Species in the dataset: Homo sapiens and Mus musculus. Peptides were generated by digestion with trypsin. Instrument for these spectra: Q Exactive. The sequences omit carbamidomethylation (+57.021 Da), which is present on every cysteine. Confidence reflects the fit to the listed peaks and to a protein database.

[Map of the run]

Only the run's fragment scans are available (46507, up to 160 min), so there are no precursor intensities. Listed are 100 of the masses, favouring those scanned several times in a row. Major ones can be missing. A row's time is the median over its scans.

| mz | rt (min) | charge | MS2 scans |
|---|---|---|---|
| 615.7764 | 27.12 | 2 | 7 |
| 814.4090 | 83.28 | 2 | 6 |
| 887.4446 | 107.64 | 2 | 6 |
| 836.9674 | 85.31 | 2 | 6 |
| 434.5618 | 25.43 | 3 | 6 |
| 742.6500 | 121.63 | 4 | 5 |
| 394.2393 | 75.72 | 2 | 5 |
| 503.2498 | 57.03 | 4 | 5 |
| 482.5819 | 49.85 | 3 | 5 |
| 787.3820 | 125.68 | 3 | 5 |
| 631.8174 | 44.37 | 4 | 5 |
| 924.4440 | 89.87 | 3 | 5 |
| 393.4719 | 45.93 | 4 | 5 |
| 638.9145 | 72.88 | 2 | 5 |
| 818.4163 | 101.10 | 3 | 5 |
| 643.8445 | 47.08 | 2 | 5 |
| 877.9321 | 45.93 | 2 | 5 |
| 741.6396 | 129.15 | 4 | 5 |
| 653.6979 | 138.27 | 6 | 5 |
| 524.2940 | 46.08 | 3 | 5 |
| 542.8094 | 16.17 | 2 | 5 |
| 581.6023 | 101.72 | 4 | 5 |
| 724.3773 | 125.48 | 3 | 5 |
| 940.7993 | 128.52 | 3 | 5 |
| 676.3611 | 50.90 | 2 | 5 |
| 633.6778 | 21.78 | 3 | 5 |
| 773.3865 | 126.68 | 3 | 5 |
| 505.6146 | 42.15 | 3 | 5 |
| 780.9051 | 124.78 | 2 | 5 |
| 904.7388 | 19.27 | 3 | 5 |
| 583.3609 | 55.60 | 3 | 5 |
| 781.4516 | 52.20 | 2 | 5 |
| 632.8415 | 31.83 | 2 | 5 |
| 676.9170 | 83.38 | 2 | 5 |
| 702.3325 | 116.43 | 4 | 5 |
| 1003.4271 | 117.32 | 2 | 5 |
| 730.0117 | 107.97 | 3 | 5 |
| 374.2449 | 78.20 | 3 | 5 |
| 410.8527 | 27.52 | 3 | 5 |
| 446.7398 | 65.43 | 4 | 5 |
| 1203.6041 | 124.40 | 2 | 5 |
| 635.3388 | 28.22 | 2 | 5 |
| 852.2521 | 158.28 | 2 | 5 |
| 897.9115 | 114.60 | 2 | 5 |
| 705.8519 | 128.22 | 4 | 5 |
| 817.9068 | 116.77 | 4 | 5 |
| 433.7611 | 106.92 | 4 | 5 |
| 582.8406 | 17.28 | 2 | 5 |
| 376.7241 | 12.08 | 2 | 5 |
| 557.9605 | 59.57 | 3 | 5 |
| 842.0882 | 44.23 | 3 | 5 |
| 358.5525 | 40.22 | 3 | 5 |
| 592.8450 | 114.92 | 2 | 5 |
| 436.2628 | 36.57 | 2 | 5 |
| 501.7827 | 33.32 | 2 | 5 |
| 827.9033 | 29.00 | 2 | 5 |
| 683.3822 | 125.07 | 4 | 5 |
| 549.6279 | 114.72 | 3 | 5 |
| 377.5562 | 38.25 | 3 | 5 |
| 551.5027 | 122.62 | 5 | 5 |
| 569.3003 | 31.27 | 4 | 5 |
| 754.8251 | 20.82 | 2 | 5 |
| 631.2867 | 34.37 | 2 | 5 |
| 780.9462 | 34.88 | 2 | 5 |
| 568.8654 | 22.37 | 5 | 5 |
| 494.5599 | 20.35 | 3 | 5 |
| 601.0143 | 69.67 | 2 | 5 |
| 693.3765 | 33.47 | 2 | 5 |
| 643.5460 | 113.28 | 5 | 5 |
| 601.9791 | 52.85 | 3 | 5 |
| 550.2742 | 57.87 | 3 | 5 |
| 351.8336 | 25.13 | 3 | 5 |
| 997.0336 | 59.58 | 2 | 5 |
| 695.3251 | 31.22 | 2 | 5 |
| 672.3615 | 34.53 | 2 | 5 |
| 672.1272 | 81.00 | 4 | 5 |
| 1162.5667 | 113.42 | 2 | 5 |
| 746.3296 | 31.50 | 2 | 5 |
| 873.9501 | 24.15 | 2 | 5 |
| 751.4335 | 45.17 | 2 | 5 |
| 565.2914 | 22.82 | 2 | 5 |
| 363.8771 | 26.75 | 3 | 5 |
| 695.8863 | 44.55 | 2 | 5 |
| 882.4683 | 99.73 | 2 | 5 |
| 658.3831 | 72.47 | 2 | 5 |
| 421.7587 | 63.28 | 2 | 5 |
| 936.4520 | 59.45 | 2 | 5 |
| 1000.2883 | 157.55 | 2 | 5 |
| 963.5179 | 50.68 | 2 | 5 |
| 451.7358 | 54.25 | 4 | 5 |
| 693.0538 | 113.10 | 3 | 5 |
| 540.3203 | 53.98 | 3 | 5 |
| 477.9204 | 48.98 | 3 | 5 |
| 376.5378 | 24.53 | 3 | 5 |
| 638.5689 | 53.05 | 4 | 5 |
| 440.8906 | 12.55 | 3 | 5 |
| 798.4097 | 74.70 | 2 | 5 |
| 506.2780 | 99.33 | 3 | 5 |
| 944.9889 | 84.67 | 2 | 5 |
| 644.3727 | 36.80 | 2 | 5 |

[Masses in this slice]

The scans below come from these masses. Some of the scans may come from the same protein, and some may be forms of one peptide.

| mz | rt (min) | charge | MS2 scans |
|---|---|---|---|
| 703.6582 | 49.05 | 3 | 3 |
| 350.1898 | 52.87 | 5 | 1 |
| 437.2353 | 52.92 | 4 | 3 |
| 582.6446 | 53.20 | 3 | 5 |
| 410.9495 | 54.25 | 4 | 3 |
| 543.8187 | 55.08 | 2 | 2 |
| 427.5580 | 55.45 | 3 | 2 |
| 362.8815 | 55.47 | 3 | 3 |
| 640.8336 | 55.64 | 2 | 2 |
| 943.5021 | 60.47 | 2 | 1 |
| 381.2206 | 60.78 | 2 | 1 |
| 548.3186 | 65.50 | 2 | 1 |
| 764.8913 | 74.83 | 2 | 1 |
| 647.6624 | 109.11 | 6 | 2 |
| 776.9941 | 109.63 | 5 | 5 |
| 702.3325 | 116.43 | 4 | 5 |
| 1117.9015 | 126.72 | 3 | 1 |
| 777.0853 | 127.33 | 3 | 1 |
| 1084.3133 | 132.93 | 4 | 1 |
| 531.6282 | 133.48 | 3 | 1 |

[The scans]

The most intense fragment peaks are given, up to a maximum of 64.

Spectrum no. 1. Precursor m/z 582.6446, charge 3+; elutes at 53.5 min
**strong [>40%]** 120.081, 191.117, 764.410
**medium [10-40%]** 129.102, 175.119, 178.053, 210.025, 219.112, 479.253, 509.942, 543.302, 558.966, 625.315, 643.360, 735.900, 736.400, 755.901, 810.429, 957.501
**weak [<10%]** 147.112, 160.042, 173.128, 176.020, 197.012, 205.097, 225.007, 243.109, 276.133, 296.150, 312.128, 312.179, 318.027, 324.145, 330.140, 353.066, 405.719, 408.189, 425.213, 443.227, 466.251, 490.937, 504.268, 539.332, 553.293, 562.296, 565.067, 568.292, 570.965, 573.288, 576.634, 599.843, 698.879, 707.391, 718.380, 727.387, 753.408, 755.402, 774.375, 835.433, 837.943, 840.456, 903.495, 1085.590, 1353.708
Sequence: AFGGQSLKFGKGGQAHR
Assignment confidence: almost certain
Explained peaks: F immonium 120.081, y1 175.119, a2 191.117, int FG 205.097, b2 219.112, int GGQ 243.109, b3 276.133, y2 312.179, int GGQS 330.140, y8²⁺ 405.719, y9²⁺ 479.253, y14³⁺ 490.937, y15³⁺ 509.942, y10²⁺ 543.302, y16³⁺ 558.966, y5 568.292, prec-H2O³⁺ 576.634, y11²⁺ 599.843, y6 625.315, y12²⁺ 643.360, y13-NH3²⁺ 698.879, y13²⁺ 707.391, y14-NH3²⁺ 727.387, y14²⁺ 735.900, y14²⁺ isotope 736.400, y7 753.408, y15-H2O²⁺ 755.402, y15-NH3²⁺ 755.901, y15²⁺ 764.410, y8 810.429, y16²⁺ 837.943, y9 957.501, y10 1085.590

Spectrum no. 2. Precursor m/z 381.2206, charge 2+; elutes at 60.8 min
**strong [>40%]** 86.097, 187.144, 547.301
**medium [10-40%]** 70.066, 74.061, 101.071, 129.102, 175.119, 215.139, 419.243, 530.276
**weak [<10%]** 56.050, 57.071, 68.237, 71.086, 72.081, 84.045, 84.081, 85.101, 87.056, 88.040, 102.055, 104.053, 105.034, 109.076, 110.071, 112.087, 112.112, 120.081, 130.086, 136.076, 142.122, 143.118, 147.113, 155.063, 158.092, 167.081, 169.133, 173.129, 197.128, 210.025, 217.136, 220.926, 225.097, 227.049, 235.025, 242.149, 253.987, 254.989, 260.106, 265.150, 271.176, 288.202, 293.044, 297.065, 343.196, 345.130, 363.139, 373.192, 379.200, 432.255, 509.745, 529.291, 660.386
Sequence: TLAGMLR
Assignment confidence: almost certain
Explained peaks: a1 74.061, L/I immonium 86.097, M immonium 104.053, R-NH3 immonium 112.087, y1-NH3 158.092, y1 175.119, a2 187.144, b2-H2O 197.128, b2 215.139, int LAG 242.149, int AGM 260.106, y2-NH3 271.176, y2 288.202, b4 343.196, int LAGM 373.192, y3 419.243, y5-NH3 530.276, y5 547.301, y6 660.386

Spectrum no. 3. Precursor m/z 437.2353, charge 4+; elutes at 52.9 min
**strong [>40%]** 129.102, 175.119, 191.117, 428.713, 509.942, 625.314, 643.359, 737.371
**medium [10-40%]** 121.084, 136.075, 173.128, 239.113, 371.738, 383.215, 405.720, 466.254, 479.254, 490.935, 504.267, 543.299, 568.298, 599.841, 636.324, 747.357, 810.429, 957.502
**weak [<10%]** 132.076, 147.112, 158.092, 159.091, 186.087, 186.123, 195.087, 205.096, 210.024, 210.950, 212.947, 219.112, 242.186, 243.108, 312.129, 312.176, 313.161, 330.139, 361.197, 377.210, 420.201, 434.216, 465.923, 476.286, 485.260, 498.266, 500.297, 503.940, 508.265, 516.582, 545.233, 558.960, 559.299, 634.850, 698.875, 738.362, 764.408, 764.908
Same neutral mass as scan 1, at another charge. The peaks in common include that scan's y9²⁺, y10²⁺, y11²⁺, y12²⁺, y14³⁺, y15²⁺, y15³⁺ and y16³⁺.
Sequence: AFGGQSLKFGKGGQAHR
Assignment confidence: almost certain
Explained peaks: y1-NH3 158.092, y1 175.119, int GQ 186.087, int GK 186.123, a2 191.117, int FG 205.096, b2 219.112, int LK 242.186, int GGQ 243.108, y2 312.176, y6²⁺ 313.161, int GGQS 330.139, y7²⁺ 377.210, y3 383.215, y8²⁺ 405.720, int SLKF 476.286, y9²⁺ 479.254, y14³⁺ 490.935, y15³⁺ 509.942, y10²⁺ 543.299, y16³⁺ 558.960, y16³⁺ isotope 559.299, y5 568.298, y11²⁺ 599.841, y6 625.314, y12-NH3²⁺ 634.850, y12²⁺ 643.359, y13-NH3²⁺ 698.875, y15²⁺ 764.408, y15²⁺ isotope 764.908, y8 810.429, y9 957.502

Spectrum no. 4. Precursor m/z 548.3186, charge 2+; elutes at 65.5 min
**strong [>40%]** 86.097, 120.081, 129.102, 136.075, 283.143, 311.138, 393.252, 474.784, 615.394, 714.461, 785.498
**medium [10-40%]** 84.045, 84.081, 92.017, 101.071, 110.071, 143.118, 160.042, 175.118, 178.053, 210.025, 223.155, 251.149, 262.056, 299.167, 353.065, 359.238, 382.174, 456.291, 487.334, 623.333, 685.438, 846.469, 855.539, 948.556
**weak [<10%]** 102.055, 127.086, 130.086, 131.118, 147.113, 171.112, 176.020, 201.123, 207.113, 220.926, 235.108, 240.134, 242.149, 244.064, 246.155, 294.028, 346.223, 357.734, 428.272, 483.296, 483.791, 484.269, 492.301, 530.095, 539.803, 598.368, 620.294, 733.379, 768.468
Sequence: FYAVQKLAR
Assignment confidence: almost certain
Explained peaks: Q-NH3 immonium 84.045, K-NH3 immonium 84.081, L/I immonium 86.097, Q immonium 101.071, F immonium 120.081, Y immonium 136.075, int AV-CO 143.118, int AV 171.112, y1 175.118, int YA-CO 207.113, int YA 235.108, y2 246.155, a2 283.143, b2 311.138, y6²⁺ 357.734, y3 359.238, b3 382.174, y7²⁺ 393.252, y8²⁺ 474.784, y4 487.334, prec-NH3²⁺ 539.803, y5-NH3 598.368, y5 615.394, y6 714.461, y7-NH3 768.468, y7 785.498, y8 948.556

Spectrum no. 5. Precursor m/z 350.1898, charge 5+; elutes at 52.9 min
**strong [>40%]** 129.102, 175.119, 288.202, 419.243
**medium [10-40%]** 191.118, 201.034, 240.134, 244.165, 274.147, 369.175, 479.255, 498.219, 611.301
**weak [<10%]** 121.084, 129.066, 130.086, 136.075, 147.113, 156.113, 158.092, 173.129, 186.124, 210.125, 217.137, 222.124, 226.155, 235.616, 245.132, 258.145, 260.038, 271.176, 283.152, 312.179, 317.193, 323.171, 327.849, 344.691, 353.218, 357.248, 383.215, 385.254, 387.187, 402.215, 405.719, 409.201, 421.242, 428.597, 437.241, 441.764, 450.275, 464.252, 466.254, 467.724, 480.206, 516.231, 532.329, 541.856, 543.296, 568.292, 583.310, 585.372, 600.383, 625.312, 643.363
Sequence: AFGGQSLKFGKGGQAHR isolated at M+1
Assignment confidence: almost certain
Explained peaks: y1-NH3 158.092, y1 175.119, a2 191.118, y2 312.179, y3 383.215, y8²⁺ 405.719, y9²⁺ 479.255, y10²⁺ 543.296, y5 568.292, y6 625.312, y12²⁺ 643.363

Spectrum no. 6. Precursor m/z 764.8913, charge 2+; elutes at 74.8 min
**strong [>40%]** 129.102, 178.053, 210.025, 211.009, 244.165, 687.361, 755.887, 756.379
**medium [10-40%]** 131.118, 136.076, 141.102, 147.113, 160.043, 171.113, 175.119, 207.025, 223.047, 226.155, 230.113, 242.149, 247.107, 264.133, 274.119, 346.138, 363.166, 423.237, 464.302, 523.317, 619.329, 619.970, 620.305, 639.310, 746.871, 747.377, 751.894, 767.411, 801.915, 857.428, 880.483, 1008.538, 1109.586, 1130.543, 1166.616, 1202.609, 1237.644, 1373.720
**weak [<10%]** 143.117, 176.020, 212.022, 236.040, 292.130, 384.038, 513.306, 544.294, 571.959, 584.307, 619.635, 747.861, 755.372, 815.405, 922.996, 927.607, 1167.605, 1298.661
Sequence: QYAGTGALKTDFTR
Assignment confidence: almost certain
Explained peaks: Y immonium 136.076, y1 175.119, int AGT 230.113, int GAL 242.149, a2 264.133, b2-H2O 274.119, b2 292.130, b3-NH3 346.138, b3 363.166, y3 423.237, y12²⁺ 619.329, y5 639.310, prec-H2O²⁺ 755.887, prec-NH3²⁺ 756.379, y6 767.411, y7 880.483, y9 1008.538, y10 1109.586, y11 1166.616, y12 1237.644

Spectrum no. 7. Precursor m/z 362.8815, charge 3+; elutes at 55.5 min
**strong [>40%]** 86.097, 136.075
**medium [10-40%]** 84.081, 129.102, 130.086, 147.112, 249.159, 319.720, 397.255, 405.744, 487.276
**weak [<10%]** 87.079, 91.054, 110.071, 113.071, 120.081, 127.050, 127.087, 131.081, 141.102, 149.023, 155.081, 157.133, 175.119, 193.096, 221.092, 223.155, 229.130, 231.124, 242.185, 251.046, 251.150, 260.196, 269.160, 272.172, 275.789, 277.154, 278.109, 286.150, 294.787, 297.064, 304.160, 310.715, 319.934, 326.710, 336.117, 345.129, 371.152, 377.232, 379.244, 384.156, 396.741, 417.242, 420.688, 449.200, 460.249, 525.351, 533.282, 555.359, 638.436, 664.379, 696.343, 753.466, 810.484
Sequence: LYGDLKHLK
Assignment confidence: almost certain
Explained peaks: K-NH3 immonium 84.081, L/I immonium 86.097, H immonium 110.071, y1-H2O 129.102, y1-NH3 130.086, Y immonium 136.075, y1 147.112, int YG-CO 193.096, int YG 221.092, int HL-CO 223.155, y2-H2O 242.185, a2 249.159, int HL 251.150, y2 260.196, b2 277.154, y5²⁺ 319.720, int YGD 336.117, y6²⁺ 377.232, y3-H2O 379.244, y7-H2O²⁺ 396.741, y3 397.255, y7²⁺ 405.744, b4 449.200, y8²⁺ 487.276, y4 525.351, y5 638.436, y6 753.466, y7 810.484

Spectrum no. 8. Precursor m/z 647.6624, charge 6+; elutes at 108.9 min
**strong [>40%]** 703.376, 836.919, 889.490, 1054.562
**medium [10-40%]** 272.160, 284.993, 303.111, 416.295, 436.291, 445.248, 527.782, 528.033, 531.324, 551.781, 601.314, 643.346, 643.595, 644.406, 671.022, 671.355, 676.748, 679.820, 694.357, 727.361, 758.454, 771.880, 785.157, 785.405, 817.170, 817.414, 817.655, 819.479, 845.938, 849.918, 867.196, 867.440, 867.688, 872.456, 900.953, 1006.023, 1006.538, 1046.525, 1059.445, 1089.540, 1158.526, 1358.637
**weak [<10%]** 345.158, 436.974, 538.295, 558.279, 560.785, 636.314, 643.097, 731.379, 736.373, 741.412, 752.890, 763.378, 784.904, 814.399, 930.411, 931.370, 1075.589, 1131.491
Sequence: ACALSIEESCRPGDKVPPIKPNAGEESVMNLDKLR
Assignment confidence: highly likely
Explained peaks: int ALS 272.160, b3 303.111, int CAL 345.158, y3 416.295, int PPIK 436.291, y7²⁺ 445.248, y4 531.324, y9²⁺ 538.295, y15³⁺ 558.279, y5 644.406, y18³⁺ 671.022, y18³⁺ isotope 671.355, y19³⁺ 703.376, y13²⁺ 731.379, y6-NH3 741.412, y6 758.454, y15²⁺ 836.919, y7-NH3 872.456, y7 889.490, y16²⁺ 900.953, y18²⁺ 1006.023, y19²⁺ 1054.562, y9 1075.589

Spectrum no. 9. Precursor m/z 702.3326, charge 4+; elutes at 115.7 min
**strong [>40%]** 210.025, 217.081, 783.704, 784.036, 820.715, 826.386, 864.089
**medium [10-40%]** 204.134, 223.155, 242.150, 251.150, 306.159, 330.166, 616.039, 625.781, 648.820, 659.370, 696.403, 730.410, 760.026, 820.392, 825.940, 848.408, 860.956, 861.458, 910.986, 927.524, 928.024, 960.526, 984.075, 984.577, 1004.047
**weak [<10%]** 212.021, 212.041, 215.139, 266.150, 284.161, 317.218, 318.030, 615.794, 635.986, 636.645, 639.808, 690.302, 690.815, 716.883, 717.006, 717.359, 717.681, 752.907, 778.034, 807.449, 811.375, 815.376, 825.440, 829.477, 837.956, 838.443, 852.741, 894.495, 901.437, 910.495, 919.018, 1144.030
Sequence: SEIQAEQDRKIEEVRDAMENEMR
Assignment confidence: highly likely
Explained peaks: b2 217.081, y2 306.159, b3 330.166, y10²⁺ 625.781, y15³⁺ 635.986, y11²⁺ 690.302, y17³⁺ 717.006, y18³⁺ 760.026, y19³⁺ 783.704, y19³⁺ isotope 784.036, y13²⁺ 811.375, y20³⁺ 826.386, y21³⁺ 864.089

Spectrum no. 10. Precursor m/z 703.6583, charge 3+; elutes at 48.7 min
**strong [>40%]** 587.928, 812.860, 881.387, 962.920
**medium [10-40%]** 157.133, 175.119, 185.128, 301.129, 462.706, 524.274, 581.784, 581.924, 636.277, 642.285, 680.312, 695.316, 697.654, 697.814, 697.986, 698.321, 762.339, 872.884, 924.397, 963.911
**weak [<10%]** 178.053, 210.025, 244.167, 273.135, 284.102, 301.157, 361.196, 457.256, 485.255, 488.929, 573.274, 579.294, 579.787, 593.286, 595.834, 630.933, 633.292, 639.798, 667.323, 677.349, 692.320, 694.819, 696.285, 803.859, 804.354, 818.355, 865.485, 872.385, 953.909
Sequence: ALYHTEERGQPCSQNYR
Assignment confidence: almost certain
Explained peaks: a2 157.133, y1 175.119, b2 185.128, int YH-CO 273.135, int YH 301.129, a4 457.256, y7²⁺ 462.706, b4 485.255, y14³⁺ 587.928, b10²⁺ 593.286, y10²⁺ 633.292, y15³⁺ 642.285, prec-H2O³⁺ 697.654, y11²⁺ 697.814, prec-NH3³⁺ 697.986, prec-NH3³⁺ isotope 698.321, y12²⁺ 762.339, y13-H2O²⁺ 803.859, y13-NH3²⁺ 804.354, y13²⁺ 812.860, y14-H2O²⁺ 872.385, y14-H2O²⁺ isotope 872.884, y14²⁺ 881.387, y7 924.397, y15-H2O²⁺ 953.909, y15²⁺ 962.920

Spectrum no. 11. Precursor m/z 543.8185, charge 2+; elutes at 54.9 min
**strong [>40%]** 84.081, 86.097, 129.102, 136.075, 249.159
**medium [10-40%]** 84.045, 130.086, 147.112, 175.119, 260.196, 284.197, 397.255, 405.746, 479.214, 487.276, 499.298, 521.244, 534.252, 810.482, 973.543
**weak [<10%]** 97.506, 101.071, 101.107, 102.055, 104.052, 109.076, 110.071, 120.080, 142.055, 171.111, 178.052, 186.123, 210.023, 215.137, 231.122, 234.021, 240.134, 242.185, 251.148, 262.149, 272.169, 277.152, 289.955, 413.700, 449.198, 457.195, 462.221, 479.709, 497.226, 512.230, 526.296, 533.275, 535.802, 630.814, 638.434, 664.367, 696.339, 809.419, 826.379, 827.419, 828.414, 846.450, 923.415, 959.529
Same neutral mass as scan 7, at another charge. Shared peaks include scan 7's b4, y1, y2, y3, y5, y7, y7²⁺ and y8²⁺.
Sequence: LYGDLKHLK
Assignment confidence: almost certain
Explained peaks: K-NH3 immonium 84.081, L/I immonium 86.097, K immonium 101.107, H immonium 110.071, y1-H2O 129.102, y1-NH3 130.086, Y immonium 136.075, y1 147.112, y2-H2O 242.185, a2 249.159, int HL 251.148, y2 260.196, b2 277.152, y3 397.255, y7²⁺ 405.746, b4 449.198, y8²⁺ 487.276, y5 638.434, y7 810.482, y8 973.543

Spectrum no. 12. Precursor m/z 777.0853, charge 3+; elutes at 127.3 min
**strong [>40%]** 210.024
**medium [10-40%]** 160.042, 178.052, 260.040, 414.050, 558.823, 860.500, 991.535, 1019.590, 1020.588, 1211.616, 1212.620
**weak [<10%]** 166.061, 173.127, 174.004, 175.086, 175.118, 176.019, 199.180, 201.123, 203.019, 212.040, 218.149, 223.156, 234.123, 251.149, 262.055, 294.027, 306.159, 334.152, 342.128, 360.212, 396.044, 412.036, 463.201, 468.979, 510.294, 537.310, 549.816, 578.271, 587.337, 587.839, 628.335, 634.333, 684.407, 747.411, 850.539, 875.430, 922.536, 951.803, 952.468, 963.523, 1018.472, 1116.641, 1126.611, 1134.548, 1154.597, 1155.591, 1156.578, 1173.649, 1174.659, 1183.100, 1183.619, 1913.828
Sequence: SLYRNVLM[Oxidation]YGPPGTGKTLFAK
Assignment confidence: highly likely
Explained peaks: a2 173.127, b2 201.123, y2 218.149, y10²⁺ 510.294, y11-H2O²⁺ 549.816, y11²⁺ 558.823, y12²⁺ 587.337, y12²⁺ isotope 587.839, b5 634.333, y9 922.536, y10 1019.590, y10 isotope 1020.588, y11 1116.641, b9 1156.578, y12 1173.649, y12 isotope 1174.659

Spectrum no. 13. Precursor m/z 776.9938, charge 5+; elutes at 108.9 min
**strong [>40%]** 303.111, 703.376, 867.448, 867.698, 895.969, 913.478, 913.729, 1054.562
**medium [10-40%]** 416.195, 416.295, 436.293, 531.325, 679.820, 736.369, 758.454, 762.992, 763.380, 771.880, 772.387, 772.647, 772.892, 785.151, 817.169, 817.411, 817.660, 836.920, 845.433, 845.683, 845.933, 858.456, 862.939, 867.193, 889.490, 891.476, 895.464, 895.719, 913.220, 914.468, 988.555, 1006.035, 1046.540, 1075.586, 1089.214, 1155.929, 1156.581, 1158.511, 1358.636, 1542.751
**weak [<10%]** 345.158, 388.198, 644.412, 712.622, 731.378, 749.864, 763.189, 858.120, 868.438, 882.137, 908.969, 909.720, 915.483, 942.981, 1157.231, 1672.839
The same neutral mass as scan 8, in a different charge state and at about the same time. Recurring here: that scan's y6, y7, y9, y13²⁺, y15²⁺, y18²⁺, y19²⁺ and y19³⁺.
Sequence: ACALSIEESCRPGDKVPPIKPNAGEESVMNLDKLR
Assignment confidence: highly likely
Explained peaks: b3 303.111, int CAL 345.158, a4 388.198, b4 416.195, y3 416.295, int PPIK 436.293, y4 531.325, y5 644.412, y19³⁺ 703.376, y13²⁺ 731.378, y6 758.454, y15²⁺ 836.920, y7 889.490, y8 988.555, y18²⁺ 1006.035, y19²⁺ 1054.562, y9 1075.586, y29³⁺ 1089.214, y31³⁺ 1155.929, y15 1672.839

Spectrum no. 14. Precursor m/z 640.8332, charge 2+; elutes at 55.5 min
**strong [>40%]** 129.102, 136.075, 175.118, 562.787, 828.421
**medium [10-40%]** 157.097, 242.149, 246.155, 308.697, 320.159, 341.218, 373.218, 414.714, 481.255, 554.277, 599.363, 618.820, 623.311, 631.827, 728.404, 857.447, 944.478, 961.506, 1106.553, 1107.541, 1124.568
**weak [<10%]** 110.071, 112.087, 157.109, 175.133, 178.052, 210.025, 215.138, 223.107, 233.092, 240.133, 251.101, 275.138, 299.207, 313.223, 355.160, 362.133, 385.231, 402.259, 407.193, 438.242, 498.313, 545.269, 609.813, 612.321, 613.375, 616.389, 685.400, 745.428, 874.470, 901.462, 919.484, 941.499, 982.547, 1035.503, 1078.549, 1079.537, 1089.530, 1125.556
Sequence: GVYSEETLRAR
Assignment confidence: almost certain
Explained peaks: R-NH3 immonium 112.087, a2 129.102, Y immonium 136.075, b2 157.097, y1-H2O 157.109, y1 175.118, int TL 215.138, int YS-CO 223.107, int YS-H2O 233.092, y2 246.155, int YS 251.101, y5²⁺ 308.697, b3 320.159, y6²⁺ 373.218, y3-NH3 385.231, y3 402.259, b4 407.193, y8²⁺ 481.255, y4-NH3 498.313, b10-NH3²⁺ 545.269, y9-NH3²⁺ 554.277, y9²⁺ 562.787, y5-NH3 599.363, y10²⁺ 612.321, y5 616.389, prec-H2O²⁺ 631.827, y6-NH3 728.404, y6 745.428, y7-NH3 857.447, y7 874.470, y8-NH3 944.478, y8 961.506, b9 1035.503, a10 1078.549, b10-NH3 1089.530, b10 1106.553, y9-NH3 1107.541, y9 1124.568

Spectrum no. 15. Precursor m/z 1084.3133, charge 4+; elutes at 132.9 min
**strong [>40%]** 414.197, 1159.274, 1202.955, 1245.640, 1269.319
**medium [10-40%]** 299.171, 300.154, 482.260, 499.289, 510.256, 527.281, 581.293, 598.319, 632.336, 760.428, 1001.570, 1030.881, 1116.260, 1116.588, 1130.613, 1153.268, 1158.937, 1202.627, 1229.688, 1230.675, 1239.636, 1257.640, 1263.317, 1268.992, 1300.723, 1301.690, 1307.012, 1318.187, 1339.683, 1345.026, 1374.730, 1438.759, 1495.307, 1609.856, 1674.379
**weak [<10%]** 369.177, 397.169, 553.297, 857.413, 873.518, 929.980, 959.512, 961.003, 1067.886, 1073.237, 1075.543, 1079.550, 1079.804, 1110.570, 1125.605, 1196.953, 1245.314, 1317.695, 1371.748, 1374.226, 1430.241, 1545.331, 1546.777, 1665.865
Sequence: EALSLAQM[Oxidation]QEQTLQLEQQSKLKEYEAAVEQLKSEQIR
Assignment confidence: highly likely
Explained peaks: int AVE 300.154, int EQLK 499.289, y15³⁺ 598.319, y5 632.336, y6 760.428, y7 873.518, y16²⁺ 961.003, y8 1001.570, y27³⁺ 1073.237, prec-H2O⁴⁺ 1079.804, y28³⁺ 1116.260, y19-NH3²⁺ 1116.588, y9 1130.613, y29³⁺ 1158.937, y29³⁺ isotope 1159.274, y10 1229.688, y11 1300.723, b34³⁺ 1307.012, y22²⁺ 1317.695, y22²⁺ isotope 1318.187, y12 1371.748, y23²⁺ 1374.226, y23²⁺ isotope 1374.730, y26²⁺ 1545.331

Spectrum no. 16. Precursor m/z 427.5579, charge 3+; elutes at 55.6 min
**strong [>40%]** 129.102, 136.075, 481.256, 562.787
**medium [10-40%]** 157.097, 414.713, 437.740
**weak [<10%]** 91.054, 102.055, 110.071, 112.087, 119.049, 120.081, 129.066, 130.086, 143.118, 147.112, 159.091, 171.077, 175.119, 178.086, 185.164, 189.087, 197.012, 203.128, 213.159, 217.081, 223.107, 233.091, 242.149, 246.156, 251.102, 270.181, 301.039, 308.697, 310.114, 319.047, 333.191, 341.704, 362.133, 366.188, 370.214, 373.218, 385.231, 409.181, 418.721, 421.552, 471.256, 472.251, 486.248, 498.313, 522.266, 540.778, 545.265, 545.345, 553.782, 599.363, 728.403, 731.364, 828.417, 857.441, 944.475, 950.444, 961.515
Same neutral mass as scan 14, at another charge and at about the same time. Shared peaks include scan 14's b2, y1, y2, y5²⁺, y6²⁺, y8²⁺ and y9²⁺.
Sequence: GVYSEETLRAR
Assignment confidence: almost certain
Explained peaks: E immonium 102.055, R-NH3 immonium 112.087, a2 129.102, Y immonium 136.075, b2 157.097, y1 175.119, int SE-CO 189.087, int SE 217.081, int YS-CO 223.107, int YS-H2O 233.091, y2 246.156, int YS 251.102, y5²⁺ 308.697, y6²⁺ 373.218, y3-NH3 385.231, prec-H2O³⁺ 421.552, y7²⁺ 437.740, y8-H2O²⁺ 472.251, y8²⁺ 481.256, y4-NH3 498.313, b10-NH3²⁺ 545.265, b10²⁺ 553.782, y9²⁺ 562.787, y5-NH3 599.363, y6-NH3 728.403, y7-NH3 857.441, y8-NH3 944.475

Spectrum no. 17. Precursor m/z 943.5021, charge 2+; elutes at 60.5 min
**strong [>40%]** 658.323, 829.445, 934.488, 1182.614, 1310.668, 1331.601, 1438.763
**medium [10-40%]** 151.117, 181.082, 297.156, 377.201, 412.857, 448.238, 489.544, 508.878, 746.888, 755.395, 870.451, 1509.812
Sequence: IDQLNRELAEQKATEK
Assignment confidence: highly likely
Explained peaks: y3 377.201, y4 448.238, b13-NH3²⁺ 746.888, b13²⁺ 755.395, y14²⁺ 829.445, b15²⁺ 870.451, prec-H2O²⁺ 934.488, b10 1182.614, b11 1310.668, b12 1438.763, b13 1509.812

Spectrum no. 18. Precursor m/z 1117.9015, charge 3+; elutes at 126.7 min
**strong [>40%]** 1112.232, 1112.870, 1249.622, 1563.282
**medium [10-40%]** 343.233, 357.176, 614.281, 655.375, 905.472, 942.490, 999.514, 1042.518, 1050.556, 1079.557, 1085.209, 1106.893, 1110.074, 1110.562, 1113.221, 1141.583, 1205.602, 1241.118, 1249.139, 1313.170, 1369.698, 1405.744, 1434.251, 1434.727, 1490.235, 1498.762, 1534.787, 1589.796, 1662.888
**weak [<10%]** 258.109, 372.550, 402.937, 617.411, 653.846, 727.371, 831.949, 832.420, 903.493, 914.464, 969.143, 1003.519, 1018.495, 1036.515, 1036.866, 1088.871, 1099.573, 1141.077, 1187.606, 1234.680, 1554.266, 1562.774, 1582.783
Sequence: VQEQELKSEFEQNLSEKLSEQELQFRR
Assignment confidence: highly likely
Explained peaks: b3 357.176, b5 614.281, b6 727.371, b8 942.490, prec-NH3³⁺ 1112.232, y18²⁺ 1141.077, y18²⁺ isotope 1141.583, y19²⁺ 1205.602, y20²⁺ 1249.139, y21²⁺ 1313.170, y22²⁺ 1369.698, y23²⁺ 1434.251, y25-NH3²⁺ 1554.266, y25²⁺ 1562.774

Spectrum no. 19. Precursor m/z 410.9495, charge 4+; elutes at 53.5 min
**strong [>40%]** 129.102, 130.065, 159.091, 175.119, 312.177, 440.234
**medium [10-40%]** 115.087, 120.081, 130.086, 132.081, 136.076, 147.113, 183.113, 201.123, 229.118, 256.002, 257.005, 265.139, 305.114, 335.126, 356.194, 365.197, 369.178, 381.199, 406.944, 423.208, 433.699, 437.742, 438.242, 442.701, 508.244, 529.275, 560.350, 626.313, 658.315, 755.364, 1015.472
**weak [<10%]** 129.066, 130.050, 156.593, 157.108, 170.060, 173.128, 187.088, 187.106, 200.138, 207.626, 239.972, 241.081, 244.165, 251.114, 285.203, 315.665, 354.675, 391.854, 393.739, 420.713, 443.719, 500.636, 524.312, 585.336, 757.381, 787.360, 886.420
Sequence: RKEDEVEEWQHR
Assignment confidence: almost certain
Explained peaks: y2²⁺ 156.593, y1-H2O 157.108, W immonium 159.091, y1 175.119, int EV-CO 201.123, b3²⁺ 207.626, int EV 229.118, b4²⁺ 265.139, b2 285.203, y2 312.177, y5-H2O²⁺ 369.178, y3-NH3 423.208, y6-H2O²⁺ 433.699, y3 440.234, y6²⁺ 442.701, b7²⁺ 443.719, b8²⁺ 508.244, b4 529.275, y4 626.313, b5 658.315, y5 755.364, b6 757.381, b7 886.420, b8 1015.472

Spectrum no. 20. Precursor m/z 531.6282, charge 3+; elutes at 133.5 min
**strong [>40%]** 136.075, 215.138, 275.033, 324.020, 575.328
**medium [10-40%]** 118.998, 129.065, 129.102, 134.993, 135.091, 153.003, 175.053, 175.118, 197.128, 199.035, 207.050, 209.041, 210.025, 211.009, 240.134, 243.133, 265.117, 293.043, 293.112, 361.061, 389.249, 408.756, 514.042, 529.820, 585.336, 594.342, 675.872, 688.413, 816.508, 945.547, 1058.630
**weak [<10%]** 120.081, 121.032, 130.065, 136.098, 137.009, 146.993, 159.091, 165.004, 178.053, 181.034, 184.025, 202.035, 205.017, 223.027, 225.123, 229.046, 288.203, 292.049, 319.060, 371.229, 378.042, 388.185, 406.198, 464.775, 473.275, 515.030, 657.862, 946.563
Sequence: EIYELEKLWTLR
Assignment confidence: almost certain
Explained peaks: Y immonium 136.075, W immonium 159.091, y1 175.118, a2 215.138, b2-H2O 225.123, b2 243.133, int YE-CO 265.117, y2 288.203, int YE 293.112, int LEK 371.229, b3-H2O 388.185, y3 389.249, b3 406.198, y6²⁺ 408.756, y7²⁺ 473.275, y8²⁺ 529.820, y4 575.328, y9-H2O²⁺ 585.336, y9²⁺ 594.342, y10²⁺ 675.872, y5 688.413, y6 816.508, y7 945.547, y8 1058.630

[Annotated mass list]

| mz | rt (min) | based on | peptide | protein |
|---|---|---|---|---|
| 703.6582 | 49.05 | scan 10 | ALYHTEERGQPCSQNYR | PPA2 |
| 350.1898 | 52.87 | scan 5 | AFGGQSLKFGKGGQAHR isolated at M+1 | SDHA |
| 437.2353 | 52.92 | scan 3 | AFGGQSLKFGKGGQAHR | SDHA |
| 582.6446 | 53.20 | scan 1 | AFGGQSLKFGKGGQAHR | SDHA |
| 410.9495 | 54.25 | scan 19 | RKEDEVEEWQHR | EZR |
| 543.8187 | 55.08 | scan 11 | LYGDLKHLK | SDHA |
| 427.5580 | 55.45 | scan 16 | GVYSEETLRAR | IMMT |
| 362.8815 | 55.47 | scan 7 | LYGDLKHLK | SDHA |
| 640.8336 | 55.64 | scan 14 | GVYSEETLRAR | IMMT |
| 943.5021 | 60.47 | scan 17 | IDQLNRELAEQKATEK | IMMT |
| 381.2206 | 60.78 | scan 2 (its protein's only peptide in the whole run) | TLAGMLR | Cip2a (rests on one peptide) |
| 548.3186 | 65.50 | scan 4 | FYAVQKLAR | IMMT |
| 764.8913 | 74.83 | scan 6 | QYAGTGALKTDFTR | SACM1L |
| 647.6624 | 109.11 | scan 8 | ACALSIEESCRPGDKVPPIKPNAGEESVMNLDKLR | SDHA |
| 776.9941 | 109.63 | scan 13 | ACALSIEESCRPGDKVPPIKPNAGEESVMNLDKLR | SDHA |
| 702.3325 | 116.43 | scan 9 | SEIQAEQDRKIEEVRDAMENEMR | IMMT |
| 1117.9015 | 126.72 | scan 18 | VQEQELKSEFEQNLSEKLSEQELQFRR | IMMT |
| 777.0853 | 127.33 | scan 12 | SLYRNVLM[Oxidation]YGPPGTGKTLFAK | Atad3a |
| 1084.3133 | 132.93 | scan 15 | EALSLAQM[Oxidation]QEQTLQLEQQSKLKEYEAAVEQLKSEQIR | Atad3a |
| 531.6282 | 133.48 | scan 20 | EIYELEKLWTLR | MALSU1 |

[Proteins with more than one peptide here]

- Scans 1, 3, 5, 7, 8, 11 and 13: 3 peptides of Succinate dehydrogenase [ubiquinone] flavoprotein subunit, mitochondrial (SDHA, P31040). These scans cover residues 172-188, 466-500 and 542-550 of its 664 residues.
- Scans 4, 9, 14, 16, 17 and 18: 5 peptides of MICOS complex subunit MIC60 (IMMT, Q16891). These scans cover residues 412-427, 458-480, 500-526 and 624-643 of its 758 residues.
- Scans 12 and 15: 2 peptides of ATPase family AAA domain-containing protein 3A (Atad3a, Q925I1, Mus musculus). These scans cover residues 72-108 and 342-362 of its 591 residues.